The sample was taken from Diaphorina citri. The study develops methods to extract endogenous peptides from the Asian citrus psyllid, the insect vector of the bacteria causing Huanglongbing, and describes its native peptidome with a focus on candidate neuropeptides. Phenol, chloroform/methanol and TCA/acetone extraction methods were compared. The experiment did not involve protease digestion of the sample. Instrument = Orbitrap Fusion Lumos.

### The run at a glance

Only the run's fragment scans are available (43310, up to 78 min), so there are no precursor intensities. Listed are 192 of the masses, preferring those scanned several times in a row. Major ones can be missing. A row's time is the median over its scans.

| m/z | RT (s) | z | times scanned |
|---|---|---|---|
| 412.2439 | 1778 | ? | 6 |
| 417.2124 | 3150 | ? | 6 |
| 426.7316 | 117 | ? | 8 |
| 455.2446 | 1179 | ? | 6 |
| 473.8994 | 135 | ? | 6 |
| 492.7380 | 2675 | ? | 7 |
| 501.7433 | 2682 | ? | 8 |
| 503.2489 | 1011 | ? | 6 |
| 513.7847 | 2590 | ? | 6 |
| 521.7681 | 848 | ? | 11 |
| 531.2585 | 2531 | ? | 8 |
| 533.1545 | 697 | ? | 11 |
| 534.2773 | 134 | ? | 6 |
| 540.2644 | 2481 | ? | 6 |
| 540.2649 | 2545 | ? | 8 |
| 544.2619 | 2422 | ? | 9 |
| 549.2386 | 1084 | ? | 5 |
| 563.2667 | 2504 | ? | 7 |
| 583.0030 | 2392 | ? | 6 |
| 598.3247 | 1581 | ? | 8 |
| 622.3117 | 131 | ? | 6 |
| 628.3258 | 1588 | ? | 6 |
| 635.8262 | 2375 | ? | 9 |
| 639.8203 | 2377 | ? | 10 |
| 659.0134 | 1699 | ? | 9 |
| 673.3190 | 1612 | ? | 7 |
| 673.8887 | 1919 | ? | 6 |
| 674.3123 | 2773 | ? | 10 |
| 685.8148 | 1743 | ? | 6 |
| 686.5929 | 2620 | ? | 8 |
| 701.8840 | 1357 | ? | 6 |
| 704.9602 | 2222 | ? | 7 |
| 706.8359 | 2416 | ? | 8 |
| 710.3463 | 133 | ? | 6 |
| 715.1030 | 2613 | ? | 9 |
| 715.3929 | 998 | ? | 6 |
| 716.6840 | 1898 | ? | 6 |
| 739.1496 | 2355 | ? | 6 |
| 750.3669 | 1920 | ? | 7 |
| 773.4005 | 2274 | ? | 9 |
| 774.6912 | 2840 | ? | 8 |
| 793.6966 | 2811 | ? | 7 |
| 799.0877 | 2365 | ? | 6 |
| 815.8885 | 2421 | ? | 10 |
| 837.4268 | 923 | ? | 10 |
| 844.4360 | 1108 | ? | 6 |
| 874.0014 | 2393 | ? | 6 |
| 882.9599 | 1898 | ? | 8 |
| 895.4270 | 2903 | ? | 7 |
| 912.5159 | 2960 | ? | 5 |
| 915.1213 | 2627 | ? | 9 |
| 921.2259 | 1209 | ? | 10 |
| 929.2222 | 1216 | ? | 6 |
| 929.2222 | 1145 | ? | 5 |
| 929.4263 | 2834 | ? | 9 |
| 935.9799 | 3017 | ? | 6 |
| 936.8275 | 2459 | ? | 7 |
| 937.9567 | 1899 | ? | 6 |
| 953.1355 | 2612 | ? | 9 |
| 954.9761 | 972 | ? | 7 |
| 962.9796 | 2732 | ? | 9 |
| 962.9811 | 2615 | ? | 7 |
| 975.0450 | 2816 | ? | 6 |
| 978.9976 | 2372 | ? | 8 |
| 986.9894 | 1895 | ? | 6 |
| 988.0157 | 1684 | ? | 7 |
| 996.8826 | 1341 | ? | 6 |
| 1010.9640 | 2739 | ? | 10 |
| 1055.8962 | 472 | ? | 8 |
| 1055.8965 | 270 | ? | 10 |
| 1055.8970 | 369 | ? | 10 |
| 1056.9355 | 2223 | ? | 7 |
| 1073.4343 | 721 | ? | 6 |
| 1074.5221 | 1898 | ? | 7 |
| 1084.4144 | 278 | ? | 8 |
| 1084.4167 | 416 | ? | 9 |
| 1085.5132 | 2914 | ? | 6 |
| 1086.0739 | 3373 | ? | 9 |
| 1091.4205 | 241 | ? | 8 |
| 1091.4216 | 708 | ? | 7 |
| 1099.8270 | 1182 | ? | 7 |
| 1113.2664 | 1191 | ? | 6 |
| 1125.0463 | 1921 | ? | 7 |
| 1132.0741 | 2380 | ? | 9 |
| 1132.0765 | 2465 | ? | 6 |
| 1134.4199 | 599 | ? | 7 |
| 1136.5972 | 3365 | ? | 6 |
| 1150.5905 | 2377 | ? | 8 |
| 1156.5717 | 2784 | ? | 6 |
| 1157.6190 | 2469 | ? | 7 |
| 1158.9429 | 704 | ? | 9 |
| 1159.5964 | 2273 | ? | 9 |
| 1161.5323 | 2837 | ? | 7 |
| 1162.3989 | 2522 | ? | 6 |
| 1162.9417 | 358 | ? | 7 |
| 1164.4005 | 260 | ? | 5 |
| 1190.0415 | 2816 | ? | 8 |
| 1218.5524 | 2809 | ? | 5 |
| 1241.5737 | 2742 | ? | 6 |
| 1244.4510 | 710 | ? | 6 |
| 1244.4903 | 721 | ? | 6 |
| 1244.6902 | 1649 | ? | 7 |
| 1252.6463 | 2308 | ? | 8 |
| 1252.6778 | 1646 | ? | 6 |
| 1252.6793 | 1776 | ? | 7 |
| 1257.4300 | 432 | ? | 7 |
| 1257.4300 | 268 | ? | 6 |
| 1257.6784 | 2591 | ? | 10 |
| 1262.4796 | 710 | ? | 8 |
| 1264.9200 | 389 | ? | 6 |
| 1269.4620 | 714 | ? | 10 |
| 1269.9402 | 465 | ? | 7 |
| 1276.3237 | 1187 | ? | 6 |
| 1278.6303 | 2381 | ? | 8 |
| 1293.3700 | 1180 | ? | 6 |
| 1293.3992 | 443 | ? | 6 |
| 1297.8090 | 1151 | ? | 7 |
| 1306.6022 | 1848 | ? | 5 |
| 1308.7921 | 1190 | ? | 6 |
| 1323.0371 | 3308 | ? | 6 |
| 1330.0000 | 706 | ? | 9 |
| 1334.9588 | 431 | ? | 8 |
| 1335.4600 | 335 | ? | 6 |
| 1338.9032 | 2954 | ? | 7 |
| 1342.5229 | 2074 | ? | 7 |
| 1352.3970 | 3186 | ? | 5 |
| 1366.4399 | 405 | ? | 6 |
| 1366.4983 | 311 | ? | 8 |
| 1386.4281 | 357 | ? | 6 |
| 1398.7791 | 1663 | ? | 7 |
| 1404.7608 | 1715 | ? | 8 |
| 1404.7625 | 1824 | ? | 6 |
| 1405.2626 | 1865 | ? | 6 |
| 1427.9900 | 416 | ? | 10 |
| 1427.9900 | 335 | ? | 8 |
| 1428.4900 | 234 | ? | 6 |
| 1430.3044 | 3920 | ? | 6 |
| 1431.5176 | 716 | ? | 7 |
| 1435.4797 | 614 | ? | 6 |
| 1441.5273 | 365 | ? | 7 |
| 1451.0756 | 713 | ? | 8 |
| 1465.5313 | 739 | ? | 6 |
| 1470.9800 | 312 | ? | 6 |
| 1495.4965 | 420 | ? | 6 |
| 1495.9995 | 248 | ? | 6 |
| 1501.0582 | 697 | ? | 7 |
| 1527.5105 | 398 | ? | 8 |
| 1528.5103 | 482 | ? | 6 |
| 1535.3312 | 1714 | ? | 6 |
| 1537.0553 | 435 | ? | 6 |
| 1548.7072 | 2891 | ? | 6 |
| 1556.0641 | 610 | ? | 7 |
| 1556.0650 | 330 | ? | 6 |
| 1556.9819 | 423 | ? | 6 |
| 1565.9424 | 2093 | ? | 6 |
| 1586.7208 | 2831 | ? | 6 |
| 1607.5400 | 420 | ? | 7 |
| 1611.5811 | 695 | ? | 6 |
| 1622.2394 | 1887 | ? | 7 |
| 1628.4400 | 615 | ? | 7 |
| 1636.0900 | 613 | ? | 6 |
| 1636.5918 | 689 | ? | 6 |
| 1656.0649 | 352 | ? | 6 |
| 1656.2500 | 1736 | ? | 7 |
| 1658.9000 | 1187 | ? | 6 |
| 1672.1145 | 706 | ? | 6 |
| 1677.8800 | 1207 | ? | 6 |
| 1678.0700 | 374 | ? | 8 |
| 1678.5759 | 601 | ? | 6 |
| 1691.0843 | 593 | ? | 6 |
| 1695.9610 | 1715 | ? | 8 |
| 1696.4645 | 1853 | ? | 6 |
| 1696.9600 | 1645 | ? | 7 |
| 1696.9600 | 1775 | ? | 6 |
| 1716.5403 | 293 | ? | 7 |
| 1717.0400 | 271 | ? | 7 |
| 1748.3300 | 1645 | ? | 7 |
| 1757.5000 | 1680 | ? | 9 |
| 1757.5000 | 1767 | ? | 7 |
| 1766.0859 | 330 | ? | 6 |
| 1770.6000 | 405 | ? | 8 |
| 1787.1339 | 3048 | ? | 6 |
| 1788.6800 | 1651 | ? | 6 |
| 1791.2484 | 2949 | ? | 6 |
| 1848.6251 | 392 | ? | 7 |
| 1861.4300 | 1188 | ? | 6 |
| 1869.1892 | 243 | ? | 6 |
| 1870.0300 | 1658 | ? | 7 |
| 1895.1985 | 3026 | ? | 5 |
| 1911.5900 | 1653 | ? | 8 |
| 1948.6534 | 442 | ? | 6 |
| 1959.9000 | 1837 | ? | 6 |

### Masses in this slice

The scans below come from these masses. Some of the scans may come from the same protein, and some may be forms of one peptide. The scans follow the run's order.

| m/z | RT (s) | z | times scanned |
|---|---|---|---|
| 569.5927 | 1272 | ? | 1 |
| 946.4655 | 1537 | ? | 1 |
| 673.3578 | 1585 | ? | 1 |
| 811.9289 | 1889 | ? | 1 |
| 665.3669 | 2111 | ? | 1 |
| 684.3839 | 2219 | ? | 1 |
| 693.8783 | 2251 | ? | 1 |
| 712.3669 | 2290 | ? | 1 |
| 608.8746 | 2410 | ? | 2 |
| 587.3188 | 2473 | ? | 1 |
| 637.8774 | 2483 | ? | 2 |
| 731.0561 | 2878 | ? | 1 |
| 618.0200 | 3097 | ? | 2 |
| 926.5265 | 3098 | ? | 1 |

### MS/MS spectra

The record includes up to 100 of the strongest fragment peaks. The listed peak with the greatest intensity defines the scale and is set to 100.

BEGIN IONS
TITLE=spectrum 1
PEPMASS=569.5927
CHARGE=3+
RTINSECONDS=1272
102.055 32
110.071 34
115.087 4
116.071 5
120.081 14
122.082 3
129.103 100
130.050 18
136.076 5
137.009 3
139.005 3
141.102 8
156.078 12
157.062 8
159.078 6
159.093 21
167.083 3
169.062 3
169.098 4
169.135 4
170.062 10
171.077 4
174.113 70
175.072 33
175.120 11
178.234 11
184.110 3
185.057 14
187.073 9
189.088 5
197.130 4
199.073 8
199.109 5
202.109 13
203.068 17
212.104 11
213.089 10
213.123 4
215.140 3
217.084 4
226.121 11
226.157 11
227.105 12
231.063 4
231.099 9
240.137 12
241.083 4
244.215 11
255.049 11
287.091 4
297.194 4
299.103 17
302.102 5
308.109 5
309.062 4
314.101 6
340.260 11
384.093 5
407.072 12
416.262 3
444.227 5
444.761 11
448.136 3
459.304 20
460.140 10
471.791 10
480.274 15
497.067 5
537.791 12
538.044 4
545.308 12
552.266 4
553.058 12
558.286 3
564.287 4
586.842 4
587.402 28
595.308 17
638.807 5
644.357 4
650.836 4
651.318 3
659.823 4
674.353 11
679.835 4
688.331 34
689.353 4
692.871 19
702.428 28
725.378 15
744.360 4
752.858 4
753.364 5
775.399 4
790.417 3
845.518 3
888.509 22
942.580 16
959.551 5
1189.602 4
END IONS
Fragment matches:
- 102.055: imm(E)
- 159.093: imm(W)
- 175.072: a2
- 185.057: b2-H2O
- 203.068: b2
- 302.102: int(GED)
- 314.101: b3-H2O
- 444.761: y7++
- 459.304: y4
- 480.274: y8++
- 537.791: y9++
- 587.402: y5
- 595.308: y10++
- 651.318: y11-NH3++
- 659.823: y11++
- 688.331: y12++
- 702.428: y6
- 752.858: y13++
- 753.364: y13++ iso1
- 888.509: y7
- 959.551: y8
- 1189.602: y10
Best candidate: DSEGEDDAWDKGRKV (prob. 0.99)

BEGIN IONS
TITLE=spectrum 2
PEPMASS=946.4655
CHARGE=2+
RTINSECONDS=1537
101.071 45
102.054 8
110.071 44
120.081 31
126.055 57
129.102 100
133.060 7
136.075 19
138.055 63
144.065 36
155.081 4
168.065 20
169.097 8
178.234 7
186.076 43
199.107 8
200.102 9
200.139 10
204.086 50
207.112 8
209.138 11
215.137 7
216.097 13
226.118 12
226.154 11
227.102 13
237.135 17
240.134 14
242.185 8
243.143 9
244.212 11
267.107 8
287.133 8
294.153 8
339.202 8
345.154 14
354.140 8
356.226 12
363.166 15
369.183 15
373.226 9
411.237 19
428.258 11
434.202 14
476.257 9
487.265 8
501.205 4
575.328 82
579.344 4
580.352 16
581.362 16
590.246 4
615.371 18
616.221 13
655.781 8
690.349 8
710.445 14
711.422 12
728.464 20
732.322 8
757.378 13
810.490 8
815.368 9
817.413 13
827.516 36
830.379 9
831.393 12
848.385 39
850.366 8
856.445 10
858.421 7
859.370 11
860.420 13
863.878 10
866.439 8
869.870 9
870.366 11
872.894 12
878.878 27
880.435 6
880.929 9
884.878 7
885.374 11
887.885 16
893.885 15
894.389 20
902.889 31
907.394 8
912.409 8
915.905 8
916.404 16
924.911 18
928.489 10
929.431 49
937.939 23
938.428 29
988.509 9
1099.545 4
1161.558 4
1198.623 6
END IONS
Fragment matches:
- 101.071: imm(Q)
- 102.054: imm(E)
- 110.071: imm(H)
- 120.081: imm(F)
- 133.060: y1
- 207.112: a2
- 345.154: b3-H2O
- 363.166: b3
- 369.183: y3
- 434.202: b4
- 732.322: y6
- 860.420: y7
- 880.435: b15++
- 880.929: b15++ iso1
- 937.939: precursor-NH3++
- 988.509: y8
- 1198.623: y10-NH3
Best candidate: FSQAQDNIKKFSEHVN (prob. 0.90)

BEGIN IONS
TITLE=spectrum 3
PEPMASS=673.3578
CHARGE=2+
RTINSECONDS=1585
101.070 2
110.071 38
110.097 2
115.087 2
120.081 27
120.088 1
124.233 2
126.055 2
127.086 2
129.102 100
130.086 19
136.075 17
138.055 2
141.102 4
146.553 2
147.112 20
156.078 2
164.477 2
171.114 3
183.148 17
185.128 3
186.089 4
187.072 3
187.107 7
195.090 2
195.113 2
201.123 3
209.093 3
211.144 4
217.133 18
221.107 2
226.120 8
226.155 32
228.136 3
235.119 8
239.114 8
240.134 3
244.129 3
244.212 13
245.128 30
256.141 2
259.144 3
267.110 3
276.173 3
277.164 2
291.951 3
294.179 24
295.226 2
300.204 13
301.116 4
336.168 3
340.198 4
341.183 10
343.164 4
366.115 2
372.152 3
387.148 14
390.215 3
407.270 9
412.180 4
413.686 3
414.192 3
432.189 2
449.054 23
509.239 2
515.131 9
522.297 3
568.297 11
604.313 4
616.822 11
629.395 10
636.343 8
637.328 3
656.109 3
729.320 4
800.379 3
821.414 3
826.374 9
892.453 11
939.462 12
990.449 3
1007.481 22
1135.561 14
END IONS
Fragment matches:
- 120.081: imm(F)
- 129.102: y1-H2O
- 130.086: y1-NH3
- 147.112: y1
- 183.148: a2
- 211.144: b2
- 276.173: y2-H2O
- 294.179: y2
- 301.116: int(DAN)
- 341.183: int(PKD)
- 343.164: int(NDL)
- 372.152: int(DANA)
- 407.270: y3
- 522.297: y4
- 568.297: y10++
- 616.822: y11++
- 636.343: y5
- 821.414: y7
- 892.453: y8
- 939.462: b9
- 990.449: y9-NH3
- 1007.481: y9
- 1135.561: y10
Best candidate: LPKDANANDLFK (prob. 0.99)

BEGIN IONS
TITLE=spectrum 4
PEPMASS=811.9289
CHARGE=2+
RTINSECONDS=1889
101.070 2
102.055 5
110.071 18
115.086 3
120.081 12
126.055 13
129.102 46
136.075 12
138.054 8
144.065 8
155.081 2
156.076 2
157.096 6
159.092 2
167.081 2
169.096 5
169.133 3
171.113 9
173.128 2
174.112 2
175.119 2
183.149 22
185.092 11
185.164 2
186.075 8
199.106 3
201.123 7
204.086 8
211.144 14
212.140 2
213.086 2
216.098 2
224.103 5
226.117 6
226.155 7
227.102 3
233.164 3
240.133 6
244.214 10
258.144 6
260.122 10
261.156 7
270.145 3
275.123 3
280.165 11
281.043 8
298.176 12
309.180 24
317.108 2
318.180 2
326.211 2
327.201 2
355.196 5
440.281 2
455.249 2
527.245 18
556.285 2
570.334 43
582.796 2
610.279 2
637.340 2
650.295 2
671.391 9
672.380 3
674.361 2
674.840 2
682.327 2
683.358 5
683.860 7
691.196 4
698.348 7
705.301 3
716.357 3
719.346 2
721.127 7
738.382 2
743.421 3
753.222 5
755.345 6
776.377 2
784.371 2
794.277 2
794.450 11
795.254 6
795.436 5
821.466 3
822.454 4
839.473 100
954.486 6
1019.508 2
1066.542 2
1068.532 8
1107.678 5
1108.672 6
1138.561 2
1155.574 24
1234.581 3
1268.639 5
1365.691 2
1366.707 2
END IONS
Fragment matches:
- 171.113: b2
- 240.133: b3-H2O
- 258.144: b3
- 270.145: int(PAT)
- 280.165: int(SPL-H2O)
- 298.176: int(SPL)
- 317.108: int(SND)
- 327.201: a4
- 355.196: b4
- 527.245: int(PLSND)
- 570.334: y5
- 637.340: int(PATPNR)
- 671.391: y6
- 674.361: y13-H2O++
- 674.840: y13-NH3++
- 683.358: y13++
- 683.860: y13++ iso1
- 784.371: b8
- 821.466: y8-H2O
- 822.454: y8-NH3
- 839.473: y8
- 954.486: y9
- 1068.532: y10
- 1138.561: y11-NH3
- 1155.574: y11
- 1268.639: y12
- 1365.691: y13
Best candidate: LGSPLSNDPATPNRLA (prob. 0.99)
Probable second peptide in the scan: IFGASEGNKYYAFR, charge 2, m/z 811.90; its peaks: y1 175.119, b3 318.180, y4 556.285, y5 719.346, y10 1234.581

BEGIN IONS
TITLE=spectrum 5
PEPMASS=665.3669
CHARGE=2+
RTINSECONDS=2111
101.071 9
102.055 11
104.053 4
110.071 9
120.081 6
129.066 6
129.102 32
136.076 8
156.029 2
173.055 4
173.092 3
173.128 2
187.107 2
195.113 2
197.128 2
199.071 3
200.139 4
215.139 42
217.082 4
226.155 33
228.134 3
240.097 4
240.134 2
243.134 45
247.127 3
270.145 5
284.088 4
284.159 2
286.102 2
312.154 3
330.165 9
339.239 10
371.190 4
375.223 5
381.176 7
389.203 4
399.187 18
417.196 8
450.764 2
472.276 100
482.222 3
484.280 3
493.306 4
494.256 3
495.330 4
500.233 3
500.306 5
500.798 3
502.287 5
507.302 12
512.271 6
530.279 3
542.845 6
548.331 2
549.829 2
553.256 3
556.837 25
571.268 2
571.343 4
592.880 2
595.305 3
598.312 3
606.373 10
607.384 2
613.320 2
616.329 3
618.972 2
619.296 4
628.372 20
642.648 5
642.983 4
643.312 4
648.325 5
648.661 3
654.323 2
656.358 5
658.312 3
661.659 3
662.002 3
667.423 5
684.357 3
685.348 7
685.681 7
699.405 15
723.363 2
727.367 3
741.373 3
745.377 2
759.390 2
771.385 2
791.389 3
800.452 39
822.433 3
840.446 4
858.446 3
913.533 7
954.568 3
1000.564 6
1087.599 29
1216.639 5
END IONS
Fragment matches:
- 101.071: int(AG-CO)
- 102.055: imm(E)
- 129.066: int(AG)
- 173.092: int(TA)
- 197.128: int(VP)
- 199.071: int(ES-H2O)
- 215.139: a2
- 217.082: int(ES)
- 226.155: int(PK)
- 228.134: int(AGV)
- 243.134: b2
- 247.127: y2
- 312.154: b3-H2O
- 330.165: b3
- 339.239: int(PKL)
- 375.223: y3
- 389.203: a4
- 399.187: b4-H2O
- 417.196: b4
- 472.276: y4
- 502.287: a5
- 512.271: b5-H2O
- 530.279: b5
- 571.343: y5
- 613.320: b6-H2O
- 628.372: y6
- 656.358: precursor-H2O++
- 684.357: b7-H2O
- 699.405: y7
- 741.373: b8-H2O
- 759.390: b8
- 800.452: y8
- 840.446: b9-H2O
- 858.446: b9
- 913.533: y9
- 1000.564: y10
- 1087.599: y11
- 1216.639: y12
Best candidate: IESSITAGVPKLD (prob. 0.99)

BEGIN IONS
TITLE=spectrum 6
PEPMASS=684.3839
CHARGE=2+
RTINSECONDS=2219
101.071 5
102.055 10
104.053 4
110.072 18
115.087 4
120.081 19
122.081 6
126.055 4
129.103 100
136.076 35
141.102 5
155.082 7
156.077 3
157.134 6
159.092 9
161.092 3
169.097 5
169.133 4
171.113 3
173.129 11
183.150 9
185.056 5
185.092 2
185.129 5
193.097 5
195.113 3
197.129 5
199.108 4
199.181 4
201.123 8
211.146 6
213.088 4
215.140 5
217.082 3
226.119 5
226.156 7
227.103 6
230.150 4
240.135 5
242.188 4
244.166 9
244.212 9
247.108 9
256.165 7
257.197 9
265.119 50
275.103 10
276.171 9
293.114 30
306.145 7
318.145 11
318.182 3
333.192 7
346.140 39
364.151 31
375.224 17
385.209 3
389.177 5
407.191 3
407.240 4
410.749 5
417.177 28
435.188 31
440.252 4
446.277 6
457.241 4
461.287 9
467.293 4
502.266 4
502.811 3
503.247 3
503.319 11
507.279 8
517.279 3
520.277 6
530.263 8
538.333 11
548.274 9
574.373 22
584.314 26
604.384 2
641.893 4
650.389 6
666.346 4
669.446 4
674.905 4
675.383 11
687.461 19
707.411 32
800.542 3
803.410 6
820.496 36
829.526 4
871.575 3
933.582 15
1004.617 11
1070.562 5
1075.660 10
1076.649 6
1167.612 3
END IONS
Fragment matches:
- 102.055: a1
- 120.081: imm(F)
- 136.076: imm(Y)
- 157.134: int(AI-CO)
- 171.113: int(IG)
- 185.129: int(AI)
- 242.188: int(KL)
- 256.165: int(AAI)
- 257.197: int(KK)
- 265.119: a2
- 275.103: b2-H2O
- 276.171: int(FK)
- 293.114: b2
- 306.145: int(YAA)
- 318.182: int(IGF)
- 333.192: int(GFK)
- 346.140: b3-H2O
- 364.151: b3
- 375.224: y3
- 407.191: a4
- 410.749: y7++
- 417.177: b4-H2O
- 435.188: b4
- 446.277: int(IGFK)
- 461.287: int(GFKK)
- 467.293: y8++
- 502.811: y9++
- 503.319: y4
- 520.277: a5
- 530.263: b5-H2O
- 538.333: y10++
- 548.274: b5
- 650.389: y5
- 675.383: precursor-H2O++
- 707.411: y6
- 820.496: y7
- 933.582: y8
- 1004.617: y9
- 1075.660: y10
Best candidate: EYAAIIGFKKLD (prob. 0.99)

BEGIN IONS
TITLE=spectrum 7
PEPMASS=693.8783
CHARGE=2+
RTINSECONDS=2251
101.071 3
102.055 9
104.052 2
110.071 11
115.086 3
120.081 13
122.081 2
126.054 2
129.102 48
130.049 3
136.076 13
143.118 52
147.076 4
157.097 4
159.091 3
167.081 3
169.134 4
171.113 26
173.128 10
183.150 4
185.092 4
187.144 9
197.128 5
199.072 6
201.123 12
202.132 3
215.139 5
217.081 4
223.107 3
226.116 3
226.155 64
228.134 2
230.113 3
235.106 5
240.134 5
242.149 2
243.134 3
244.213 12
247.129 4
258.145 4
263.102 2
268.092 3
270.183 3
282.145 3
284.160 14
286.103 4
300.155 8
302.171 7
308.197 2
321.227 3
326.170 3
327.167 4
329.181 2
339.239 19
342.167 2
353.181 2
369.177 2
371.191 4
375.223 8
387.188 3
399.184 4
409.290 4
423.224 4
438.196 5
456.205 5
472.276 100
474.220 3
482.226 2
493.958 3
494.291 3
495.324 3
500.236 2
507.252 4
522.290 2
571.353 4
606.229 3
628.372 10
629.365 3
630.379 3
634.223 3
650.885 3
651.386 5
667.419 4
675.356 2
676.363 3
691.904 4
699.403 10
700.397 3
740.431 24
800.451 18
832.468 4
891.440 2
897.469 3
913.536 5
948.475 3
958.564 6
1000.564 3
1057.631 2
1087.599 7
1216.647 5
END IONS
Relative to scan 5, this peptide measures about 57.02 Da heavier. Shared peaks include that scan's y4, y6, y7, y8, y9, y10, y11 and y12. Moved by the same mass: that scan's b2 to 300.155 (b3 here), b3 to 387.188 (b4 here), b4 to 474.220 (b5 here).
Fragment matches:
- 102.055: imm(E)
- 143.118: a2
- 171.113: b2
- 228.134: int(AGV)
- 230.113: int(TAG)
- 247.129: y2
- 282.145: b3-H2O
- 284.160: int(SIT-H2O)
- 300.155: b3
- 302.171: int(SIT)
- 329.181: int(TAGV)
- 339.239: int(PKL)
- 369.177: b4-H2O
- 375.223: y3
- 387.188: b4
- 456.205: b5-H2O
- 472.276: y4
- 474.220: b5
- 628.372: y6
- 699.403: y7
- 800.451: y8
- 897.469: b10-H2O
- 913.536: y9
- 1000.564: y10
- 1087.599: y11
- 1216.647: y12
Best candidate: GIESSITAGVPKLD (prob. 0.99)

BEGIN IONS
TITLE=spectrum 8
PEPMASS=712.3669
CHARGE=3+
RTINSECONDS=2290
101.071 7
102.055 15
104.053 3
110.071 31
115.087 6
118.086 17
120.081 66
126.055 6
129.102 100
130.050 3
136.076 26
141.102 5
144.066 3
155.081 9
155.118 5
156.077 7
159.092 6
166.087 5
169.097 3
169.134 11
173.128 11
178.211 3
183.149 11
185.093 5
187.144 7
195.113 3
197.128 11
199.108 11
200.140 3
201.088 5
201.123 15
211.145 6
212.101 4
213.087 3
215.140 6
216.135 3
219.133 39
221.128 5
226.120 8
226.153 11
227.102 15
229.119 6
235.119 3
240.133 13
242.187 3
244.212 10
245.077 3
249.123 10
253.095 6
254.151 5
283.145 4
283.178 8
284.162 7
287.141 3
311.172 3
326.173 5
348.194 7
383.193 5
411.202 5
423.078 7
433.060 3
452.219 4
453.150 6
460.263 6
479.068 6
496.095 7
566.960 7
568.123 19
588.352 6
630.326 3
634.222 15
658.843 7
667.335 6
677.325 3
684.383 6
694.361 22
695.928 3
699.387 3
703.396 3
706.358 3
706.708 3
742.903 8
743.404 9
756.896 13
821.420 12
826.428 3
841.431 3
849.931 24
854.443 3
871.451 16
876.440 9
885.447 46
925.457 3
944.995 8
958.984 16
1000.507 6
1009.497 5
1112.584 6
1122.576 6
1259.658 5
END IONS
Fragment matches:
- 102.055: imm(E)
- 104.053: imm(M)
- 110.071: imm(H)
- 118.086: y1
- 120.081: imm(F)
- 136.076: imm(Y)
- 155.081: int(GP)
- 169.134: int(PV-CO)
- 197.128: int(PV)
- 199.108: b2-NH3
- 201.123: y2-H2O
- 216.135: b2
- 219.133: y2
- 221.128: int(FT-CO)
- 229.119: int(VE)
- 249.123: int(FT)
- 254.151: int(GPV)
- 326.173: int(PVE)
- 348.194: y3-H2O
- 383.193: int(GPVE)
- 460.263: b4
- 588.352: b5
- 630.326: b10++
- 658.843: b11++
- 699.387: b6-H2O
- 706.358: precursor-H2O+++
- 756.896: b13++
- 821.420: b14++
- 849.931: b15++
- 876.440: y9
- 885.447: b16++
- 958.984: b17++
- 1000.507: b18-H2O++
- 1009.497: b18++
- 1122.576: b9
- 1259.658: b10
Best candidate: KSIMKEIYEHGPVEGAFTV (prob. 0.99)

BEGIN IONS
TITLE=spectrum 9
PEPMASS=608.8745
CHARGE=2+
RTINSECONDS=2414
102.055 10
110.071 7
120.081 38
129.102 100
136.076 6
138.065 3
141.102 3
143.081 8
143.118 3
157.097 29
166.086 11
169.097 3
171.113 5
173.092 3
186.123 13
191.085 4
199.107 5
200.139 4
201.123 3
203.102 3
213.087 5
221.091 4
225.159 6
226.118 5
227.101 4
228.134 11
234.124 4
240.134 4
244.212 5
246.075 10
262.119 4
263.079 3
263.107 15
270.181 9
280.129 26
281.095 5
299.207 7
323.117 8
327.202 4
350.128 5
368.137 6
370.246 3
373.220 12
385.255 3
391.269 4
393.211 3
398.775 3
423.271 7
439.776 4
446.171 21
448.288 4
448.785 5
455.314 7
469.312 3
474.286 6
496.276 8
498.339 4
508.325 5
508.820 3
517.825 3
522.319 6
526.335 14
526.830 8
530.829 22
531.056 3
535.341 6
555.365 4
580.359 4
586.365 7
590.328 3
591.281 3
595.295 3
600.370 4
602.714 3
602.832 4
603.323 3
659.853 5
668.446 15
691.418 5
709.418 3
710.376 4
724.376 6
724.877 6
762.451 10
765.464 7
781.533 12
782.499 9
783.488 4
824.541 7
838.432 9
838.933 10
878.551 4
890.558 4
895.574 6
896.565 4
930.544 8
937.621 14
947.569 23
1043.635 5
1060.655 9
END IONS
Fragment matches:
- 120.081: imm(F)
- 129.102: a2
- 143.118: int(LG-CO)
- 157.097: b2
- 166.086: y1
- 171.113: int(LG)
- 186.123: int(GK)
- 200.139: int(KA)
- 228.134: int(LN)
- 262.119: y2-H2O
- 263.107: y2-NH3
- 270.181: b3
- 280.129: y2
- 299.207: a4
- 327.202: b4
- 370.246: int(LGKA)
- 373.220: y7-NH3++
- 385.255: int(GKAK)
- 393.211: y3
- 469.312: b10++
- 474.286: y9++
- 498.339: a6
- 508.325: b6-H2O
- 517.825: b11-NH3++
- 522.319: y10-NH3++
- 526.335: b6
- 530.829: y10++
- 580.359: y11++
- 691.418: y6
- 762.451: y7
- 824.541: b9
- 930.544: y9-NH3
- 937.621: b10
- 947.569: y9
- 1043.635: y10-NH3
- 1060.655: y10
Best candidate: GVLGKAKGLLNF (prob. 0.99)

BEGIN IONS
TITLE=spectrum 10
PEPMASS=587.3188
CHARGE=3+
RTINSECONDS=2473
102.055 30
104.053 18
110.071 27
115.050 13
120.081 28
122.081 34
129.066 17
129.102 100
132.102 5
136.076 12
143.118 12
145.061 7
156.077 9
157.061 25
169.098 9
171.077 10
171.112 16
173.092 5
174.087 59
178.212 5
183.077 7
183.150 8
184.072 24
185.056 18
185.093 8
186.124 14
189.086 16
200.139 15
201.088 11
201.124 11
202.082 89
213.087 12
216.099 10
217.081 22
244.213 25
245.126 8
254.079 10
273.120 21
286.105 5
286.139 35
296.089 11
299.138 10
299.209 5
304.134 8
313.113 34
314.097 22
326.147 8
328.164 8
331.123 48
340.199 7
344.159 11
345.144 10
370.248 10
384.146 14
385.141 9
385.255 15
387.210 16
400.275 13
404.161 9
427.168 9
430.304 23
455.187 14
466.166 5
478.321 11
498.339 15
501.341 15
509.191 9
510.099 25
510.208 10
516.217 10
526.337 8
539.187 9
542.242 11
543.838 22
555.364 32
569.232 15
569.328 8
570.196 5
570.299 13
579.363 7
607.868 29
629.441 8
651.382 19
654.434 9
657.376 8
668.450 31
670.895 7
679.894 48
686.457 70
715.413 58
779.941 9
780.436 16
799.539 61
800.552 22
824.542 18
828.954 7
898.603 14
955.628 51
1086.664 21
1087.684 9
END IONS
Fragment matches:
- 102.055: imm(E)
- 104.053: imm(M)
- 129.066: int(AG)
- 132.102: y1
- 143.118: int(LG-CO)
- 145.061: int(GS)
- 171.112: int(LG)
- 173.092: int(EA-CO)
- 174.087: a2
- 183.077: int(EA-H2O)
- 184.072: b2-H2O
- 185.056: b2-NH3
- 186.124: int(GK)
- 189.086: int(SE-CO)
- 200.139: int(KA)
- 201.088: int(EA)
- 202.082: b2
- 216.099: int(AGS)
- 217.081: int(SE)
- 273.120: int(AGSG)
- 299.209: int(LGK)
- 313.113: b3-H2O
- 314.097: b3-NH3
- 331.123: b3
- 384.146: b4-H2O
- 385.141: b4-NH3
- 385.255: int(GKAK)
- 400.275: y8++
- 430.304: y4
- 478.321: y10++
- 501.341: y5
- 543.838: y11++
- 579.363: y12++
- 607.868: y13++
- 629.441: y6
- 651.382: y14++
- 670.895: y15-H2O++
- 679.894: y15++
- 686.457: y7
- 715.413: y16++
- 779.941: y17++
- 799.539: y8
- 898.603: y9
- 955.628: y10
- 1086.664: y11
Best candidate: NSEAGSGAMGVLGKAKGLL (prob. 0.99)

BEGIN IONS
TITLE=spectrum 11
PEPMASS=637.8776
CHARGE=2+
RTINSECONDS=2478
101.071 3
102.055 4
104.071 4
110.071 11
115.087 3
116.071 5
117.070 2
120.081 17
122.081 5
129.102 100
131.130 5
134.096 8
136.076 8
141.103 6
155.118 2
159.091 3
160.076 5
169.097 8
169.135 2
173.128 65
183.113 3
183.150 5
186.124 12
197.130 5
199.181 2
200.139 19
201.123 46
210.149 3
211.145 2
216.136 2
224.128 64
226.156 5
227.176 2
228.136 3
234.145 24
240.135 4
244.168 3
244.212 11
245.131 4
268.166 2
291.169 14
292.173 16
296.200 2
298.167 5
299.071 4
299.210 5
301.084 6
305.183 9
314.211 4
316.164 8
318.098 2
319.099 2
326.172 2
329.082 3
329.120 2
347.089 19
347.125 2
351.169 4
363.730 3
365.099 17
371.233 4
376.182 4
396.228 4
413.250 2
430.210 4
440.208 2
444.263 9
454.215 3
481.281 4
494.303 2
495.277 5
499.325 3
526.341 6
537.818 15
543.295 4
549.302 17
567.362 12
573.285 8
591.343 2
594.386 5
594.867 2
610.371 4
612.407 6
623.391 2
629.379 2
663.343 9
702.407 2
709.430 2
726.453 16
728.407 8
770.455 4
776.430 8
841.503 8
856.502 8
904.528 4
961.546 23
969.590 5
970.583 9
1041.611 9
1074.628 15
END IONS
Fragment matches:
- 120.081: imm(F)
- 173.128: a2
- 183.113: b2-H2O
- 201.123: b2
- 216.136: y2-H2O
- 234.145: y2
- 296.200: b3-H2O
- 299.210: int(LGK)
- 305.183: y3
- 314.211: b3
- 316.164: int(PFA)
- 363.730: b7++
- 371.233: b4
- 413.250: int(GKLN)
- 430.210: int(NPFA)
- 444.263: int(PFAK)
- 481.281: y9++
- 499.325: b5
- 537.818: y10++
- 549.302: y5
- 612.407: b6
- 663.343: y6
- 709.430: b7-NH3
- 726.453: b7
- 776.430: y7
- 904.528: y8
- 961.546: y9
- 970.583: b9
- 1041.611: b10
- 1074.628: y10
Best candidate: SLLGKLNPFAKS (prob. 0.99)

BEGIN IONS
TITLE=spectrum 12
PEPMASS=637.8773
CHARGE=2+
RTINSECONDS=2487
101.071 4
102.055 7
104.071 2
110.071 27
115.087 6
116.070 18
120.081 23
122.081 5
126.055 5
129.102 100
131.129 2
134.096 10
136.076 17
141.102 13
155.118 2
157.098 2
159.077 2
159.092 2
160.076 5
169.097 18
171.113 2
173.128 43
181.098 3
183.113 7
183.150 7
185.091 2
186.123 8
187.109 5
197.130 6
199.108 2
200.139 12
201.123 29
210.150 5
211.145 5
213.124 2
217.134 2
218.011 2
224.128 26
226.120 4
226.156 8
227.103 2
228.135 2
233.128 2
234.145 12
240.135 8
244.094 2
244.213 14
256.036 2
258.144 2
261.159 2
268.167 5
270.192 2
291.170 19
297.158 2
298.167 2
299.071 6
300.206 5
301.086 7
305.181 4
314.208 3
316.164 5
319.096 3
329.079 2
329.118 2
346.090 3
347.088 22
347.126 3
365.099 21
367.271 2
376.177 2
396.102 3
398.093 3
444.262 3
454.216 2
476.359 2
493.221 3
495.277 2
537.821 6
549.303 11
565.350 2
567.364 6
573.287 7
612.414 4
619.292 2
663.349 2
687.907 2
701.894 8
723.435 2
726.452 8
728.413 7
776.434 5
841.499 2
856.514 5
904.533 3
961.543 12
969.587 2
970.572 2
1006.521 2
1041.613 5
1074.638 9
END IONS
The same precursor as scan 11 and at about the same time. The peaks in common include that scan's y3, y5, y6, y7, y8, y9, y10 and y10++.
Fragment matches:
- 120.081: imm(F)
- 173.128: a2
- 183.113: b2-H2O
- 201.123: b2
- 234.145: y2
- 305.181: y3
- 314.208: b3
- 316.164: int(PFA)
- 444.262: int(PFAK)
- 537.821: y10++
- 549.303: y5
- 612.414: b6
- 663.349: y6
- 726.452: b7
- 776.434: y7
- 904.533: y8
- 961.543: y9
- 970.572: b9
- 1041.613: b10
- 1074.638: y10
Best candidate: SLLGKLNPFAKS (prob. 0.99)

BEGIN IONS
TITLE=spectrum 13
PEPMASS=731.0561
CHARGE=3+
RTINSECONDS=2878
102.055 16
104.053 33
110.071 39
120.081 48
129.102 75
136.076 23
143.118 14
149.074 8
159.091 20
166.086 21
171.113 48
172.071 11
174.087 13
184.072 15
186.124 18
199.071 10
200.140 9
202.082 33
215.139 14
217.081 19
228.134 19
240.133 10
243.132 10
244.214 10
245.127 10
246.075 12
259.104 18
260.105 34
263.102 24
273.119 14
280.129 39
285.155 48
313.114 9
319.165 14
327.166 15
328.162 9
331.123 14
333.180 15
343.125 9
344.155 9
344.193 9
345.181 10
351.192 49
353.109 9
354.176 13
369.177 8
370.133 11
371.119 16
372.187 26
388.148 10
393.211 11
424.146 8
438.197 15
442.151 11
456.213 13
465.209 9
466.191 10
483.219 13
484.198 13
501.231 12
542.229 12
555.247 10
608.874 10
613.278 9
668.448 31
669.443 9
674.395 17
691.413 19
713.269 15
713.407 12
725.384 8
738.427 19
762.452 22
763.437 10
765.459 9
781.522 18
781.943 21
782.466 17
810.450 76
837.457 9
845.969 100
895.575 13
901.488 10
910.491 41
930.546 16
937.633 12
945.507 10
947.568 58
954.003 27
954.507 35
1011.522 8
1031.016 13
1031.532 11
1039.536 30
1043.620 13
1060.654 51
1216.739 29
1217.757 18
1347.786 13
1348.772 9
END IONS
Against scan 9, this peptide measures about 974.41 Da heavier. Recurring here: scan 9's y1, y2, y3, y6, y7, y9 and y10.
Fragment matches:
- 102.055: imm(E)
- 104.053: imm(M)
- 120.081: imm(F)
- 143.118: a2
- 166.086: y1
- 171.113: b2
- 172.071: int(GN)
- 174.087: int(NS-CO)
- 184.072: int(NS-H2O)
- 186.124: int(GK)
- 199.071: int(SE-H2O)
- 200.140: int(KA)
- 202.082: int(NS)
- 217.081: int(SE)
- 228.134: int(LN)
- 259.104: int(GNS)
- 260.105: int(GAM)
- 263.102: y2-NH3
- 273.119: int(AGSG)
- 280.129: y2
- 285.155: b3
- 313.114: int(NSE-H2O)
- 331.123: int(NSE)
- 344.193: a4
- 354.176: b4-H2O
- 372.187: b4
- 388.148: int(GNSE)
- 393.211: y3
- 483.219: b5-H2O
- 501.231: b5
- 555.247: b6-NH3
- 608.874: y12++
- 674.395: y13++
- 691.413: y6
- 725.384: precursor-NH3+++
- 738.427: y15++
- 762.452: y7
- 781.943: y16++
- 810.450: y17++
- 837.457: y18-NH3++
- 845.969: y18++
- 901.488: y19-H2O++
- 910.491: y19++
- 930.546: y9-NH3
- 947.568: y9
- 954.003: y20++
- 954.507: y20++ iso1
- 1031.016: y22-NH3++
- 1039.536: y22++
- 1043.620: y10-NH3
- 1060.654: y10
- 1216.739: y12
- 1347.786: y13
Best candidate: LGNSEAGSGAMGVLGKAKGLLNF (prob. 0.99)

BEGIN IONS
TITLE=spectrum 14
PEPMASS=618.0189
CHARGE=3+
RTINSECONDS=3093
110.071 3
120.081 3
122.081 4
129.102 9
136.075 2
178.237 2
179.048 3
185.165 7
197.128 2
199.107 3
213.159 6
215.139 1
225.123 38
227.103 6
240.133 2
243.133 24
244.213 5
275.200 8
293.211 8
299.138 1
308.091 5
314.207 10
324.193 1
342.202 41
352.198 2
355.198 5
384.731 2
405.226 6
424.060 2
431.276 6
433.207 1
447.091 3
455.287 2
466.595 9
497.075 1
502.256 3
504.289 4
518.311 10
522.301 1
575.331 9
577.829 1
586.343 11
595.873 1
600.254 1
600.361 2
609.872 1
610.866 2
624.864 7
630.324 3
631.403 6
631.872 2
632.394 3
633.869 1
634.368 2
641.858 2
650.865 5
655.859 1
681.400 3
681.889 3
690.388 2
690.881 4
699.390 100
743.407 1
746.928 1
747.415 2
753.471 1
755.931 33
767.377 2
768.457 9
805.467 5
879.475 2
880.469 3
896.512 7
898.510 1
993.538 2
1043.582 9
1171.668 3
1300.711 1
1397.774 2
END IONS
Fragment matches:
- 110.071: imm(H)
- 120.081: imm(F)
- 185.165: int(LV-CO)
- 199.107: int(PE-CO)
- 213.159: int(LV)
- 215.139: a2
- 225.123: b2-H2O
- 227.103: int(PE)
- 243.133: b2
- 314.207: a3
- 324.193: b3-H2O
- 342.202: b3
- 355.198: int(PEK)
- 384.731: y6++
- 405.226: y3
- 455.287: b4
- 504.289: y12+++
- 518.311: y4
- 522.301: y8++
- 577.829: y9-NH3++
- 586.343: y9++
- 630.324: int(PEKFQ)
- 631.403: y5
- 641.858: y10-H2O++
- 650.865: y10++
- 690.388: y11-H2O++
- 690.881: y11-NH3++
- 699.390: y11++
- 746.928: y12-H2O++
- 747.415: y12-NH3++
- 755.931: y12++
- 768.457: y6
- 805.467: y13++
- 896.512: y7
- 1043.582: y8
- 1171.668: y9
- 1300.711: y10
- 1397.774: y11
Best candidate: [+42.0106]-SLVIPEKFQHILRVM (prob. 0.99)

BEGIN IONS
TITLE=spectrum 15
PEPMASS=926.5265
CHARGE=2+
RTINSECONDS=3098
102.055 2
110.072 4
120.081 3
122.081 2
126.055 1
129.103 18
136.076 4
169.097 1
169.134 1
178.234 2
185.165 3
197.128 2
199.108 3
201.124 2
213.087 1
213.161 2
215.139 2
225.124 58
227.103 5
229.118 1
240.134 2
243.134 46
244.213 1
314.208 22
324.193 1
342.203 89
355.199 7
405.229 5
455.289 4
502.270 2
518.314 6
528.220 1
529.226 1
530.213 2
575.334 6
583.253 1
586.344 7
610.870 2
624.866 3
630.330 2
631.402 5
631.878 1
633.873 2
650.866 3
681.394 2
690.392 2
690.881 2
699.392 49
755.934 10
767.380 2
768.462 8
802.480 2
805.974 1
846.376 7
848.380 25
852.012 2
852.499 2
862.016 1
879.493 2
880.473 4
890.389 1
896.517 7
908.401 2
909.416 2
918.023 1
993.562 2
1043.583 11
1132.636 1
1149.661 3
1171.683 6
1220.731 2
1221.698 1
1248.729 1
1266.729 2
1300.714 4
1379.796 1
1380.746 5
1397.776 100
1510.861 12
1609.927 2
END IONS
Same neutral mass as scan 14, at another charge and at about the same time. Shared peaks include scan 14's y8, y9, y9++, y10, y10++, y11, y11++ and y12++.
Fragment matches:
- 102.055: a1
- 110.072: imm(H)
- 120.081: imm(F)
- 185.165: int(LV-CO)
- 199.108: int(PE-CO)
- 213.161: int(LV)
- 215.139: a2
- 225.124: b2-H2O
- 227.103: int(PE)
- 243.134: b2
- 314.208: a3
- 324.193: b3-H2O
- 342.203: b3
- 355.199: int(PEK)
- 405.229: y3
- 455.289: b4
- 502.270: int(PEKF)
- 518.314: y4
- 586.344: y9++
- 630.330: int(PEKFQ)
- 631.402: y5
- 650.866: y10++
- 690.392: y11-H2O++
- 690.881: y11-NH3++
- 699.392: y11++
- 755.934: y12++
- 768.462: y6
- 802.480: b13++
- 852.012: b14++
- 862.016: y14++
- 879.493: y7-NH3
- 896.517: y7
- 918.023: precursor-NH3++
- 1043.583: y8
- 1171.683: y9
- 1300.714: y10
- 1380.746: y11-NH3
- 1397.776: y11
- 1510.861: y12
- 1609.927: y13
Best candidate: [+42.0106]-SLVIPEKFQHILRVM (prob. 0.99)

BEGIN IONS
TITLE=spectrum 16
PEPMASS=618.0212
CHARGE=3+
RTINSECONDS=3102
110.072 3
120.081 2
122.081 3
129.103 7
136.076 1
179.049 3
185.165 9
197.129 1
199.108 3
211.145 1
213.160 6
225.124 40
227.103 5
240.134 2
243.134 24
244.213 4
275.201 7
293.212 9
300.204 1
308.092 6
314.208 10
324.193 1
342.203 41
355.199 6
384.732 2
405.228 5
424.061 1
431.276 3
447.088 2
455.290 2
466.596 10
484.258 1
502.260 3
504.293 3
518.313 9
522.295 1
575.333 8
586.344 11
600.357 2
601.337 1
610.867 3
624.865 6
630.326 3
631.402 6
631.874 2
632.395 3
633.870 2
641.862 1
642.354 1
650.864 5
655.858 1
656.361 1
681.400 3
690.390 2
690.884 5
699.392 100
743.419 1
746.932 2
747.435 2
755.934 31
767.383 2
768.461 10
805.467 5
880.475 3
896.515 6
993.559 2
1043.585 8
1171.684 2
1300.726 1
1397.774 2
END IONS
The same neutral mass as scan 15, in a different charge state and at about the same time. Shared peaks include that scan's y8, y9, y9++, y10, y10++, y11, y11++ and y12++.
Fragment matches:
- 110.072: imm(H)
- 120.081: imm(F)
- 185.165: int(LV-CO)
- 199.108: int(PE-CO)
- 211.145: int(IP)
- 213.160: int(LV)
- 225.124: b2-H2O
- 227.103: int(PE)
- 243.134: b2
- 314.208: a3
- 324.193: b3-H2O
- 342.203: b3
- 355.199: int(PEK)
- 384.732: y6++
- 405.228: y3
- 455.290: b4
- 504.293: y12+++
- 518.313: y4
- 522.295: y8++
- 586.344: y9++
- 630.326: int(PEKFQ)
- 631.402: y5
- 641.862: y10-H2O++
- 642.354: y10-NH3++
- 650.864: y10++
- 690.390: y11-H2O++
- 690.884: y11-NH3++
- 699.392: y11++
- 746.932: y12-H2O++
- 747.435: y12-H2O++ iso1
- 755.934: y12++
- 767.383: int(PEKFQH)
- 768.461: y6
- 805.467: y13++
- 896.515: y7
- 1043.585: y8
- 1171.684: y9
- 1300.726: y10
- 1397.774: y11
Best candidate: [+42.0106]-SLVIPEKFQHILRVM (prob. 0.99)

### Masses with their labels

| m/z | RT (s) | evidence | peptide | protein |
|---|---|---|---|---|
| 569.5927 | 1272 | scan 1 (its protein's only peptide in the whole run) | DSEGEDDAWDKGRKV | Transcription initiation factor TFIID subunit 1-like (A0A1S3DE51) (rests on one peptide) |
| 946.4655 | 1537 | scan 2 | FSQAQDNIKKFSEHVN | Uncharacterized protein LOC108252078 (A0A1S4E8J2) |
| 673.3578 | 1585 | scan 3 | LPKDANANDLFK | Uncharacterized protein LOC108252078 (A0A1S4E8J2) |
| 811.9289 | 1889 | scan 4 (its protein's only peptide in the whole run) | LGSPLSNDPATPNRLA | Uncharacterized protein LOC108251961 (A0A1S4E794) (rests on one peptide) |
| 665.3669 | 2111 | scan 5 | IESSITAGVPKLD | Cathepsin B (A0A1S4EF85) |
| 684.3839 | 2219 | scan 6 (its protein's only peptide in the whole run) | EYAAIIGFKKLD | Small ribosomal subunit protein uS14 (A0A1S3DF00) (rests on one peptide) |
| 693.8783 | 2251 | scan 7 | GIESSITAGVPKLD | Cathepsin B (A0A1S4EF85) |
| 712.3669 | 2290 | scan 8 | KSIMKEIYEHGPVEGAFTV | Cathepsin B (A0A1S4EF85) |
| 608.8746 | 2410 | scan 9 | GVLGKAKGLLNF | Uncharacterized protein LOC103507921 isoform X2 (A0A3Q0IVQ9) |
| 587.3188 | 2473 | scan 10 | NSEAGSGAMGVLGKAKGLL | Uncharacterized protein LOC103507921 isoform X2 (A0A3Q0IVQ9) |
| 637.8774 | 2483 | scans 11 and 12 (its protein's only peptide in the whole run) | SLLGKLNPFAKS | 39S ribosomal protein L28, mitochondrial (A0A1S3DU95) (rests on one peptide) |
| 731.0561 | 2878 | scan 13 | LGNSEAGSGAMGVLGKAKGLLNF | Uncharacterized protein LOC103507921 isoform X2 (A0A3Q0IVQ9) |
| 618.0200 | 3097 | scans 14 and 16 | [+42.0106]-SLVIPEKFQHILRVM | Small ribosomal subunit protein uS13 (Q0PXX0) |
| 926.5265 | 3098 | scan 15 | [+42.0106]-SLVIPEKFQHILRVM | Small ribosomal subunit protein uS13 (Q0PXX0) |

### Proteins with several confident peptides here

- Scans 2 and 3: 2 peptides of Uncharacterized protein LOC108252078 (LOC108252078, A0A1S4E8J2). These scans cover residues 43-58 and 63-74 of its 103 residues.
- Scans 5, 7 and 8: 3 peptides of Cathepsin B (LOC103512056, A0A1S4EF85). These scans cover residues 82-100 and 167-180 of its 180 residues.
- Scans 9, 10 and 13: 3 peptides of Uncharacterized protein LOC103507921 isoform X2 (LOC103507921, A0A3Q0IVQ9). These scans cover residues 134-156 of its 156 residues.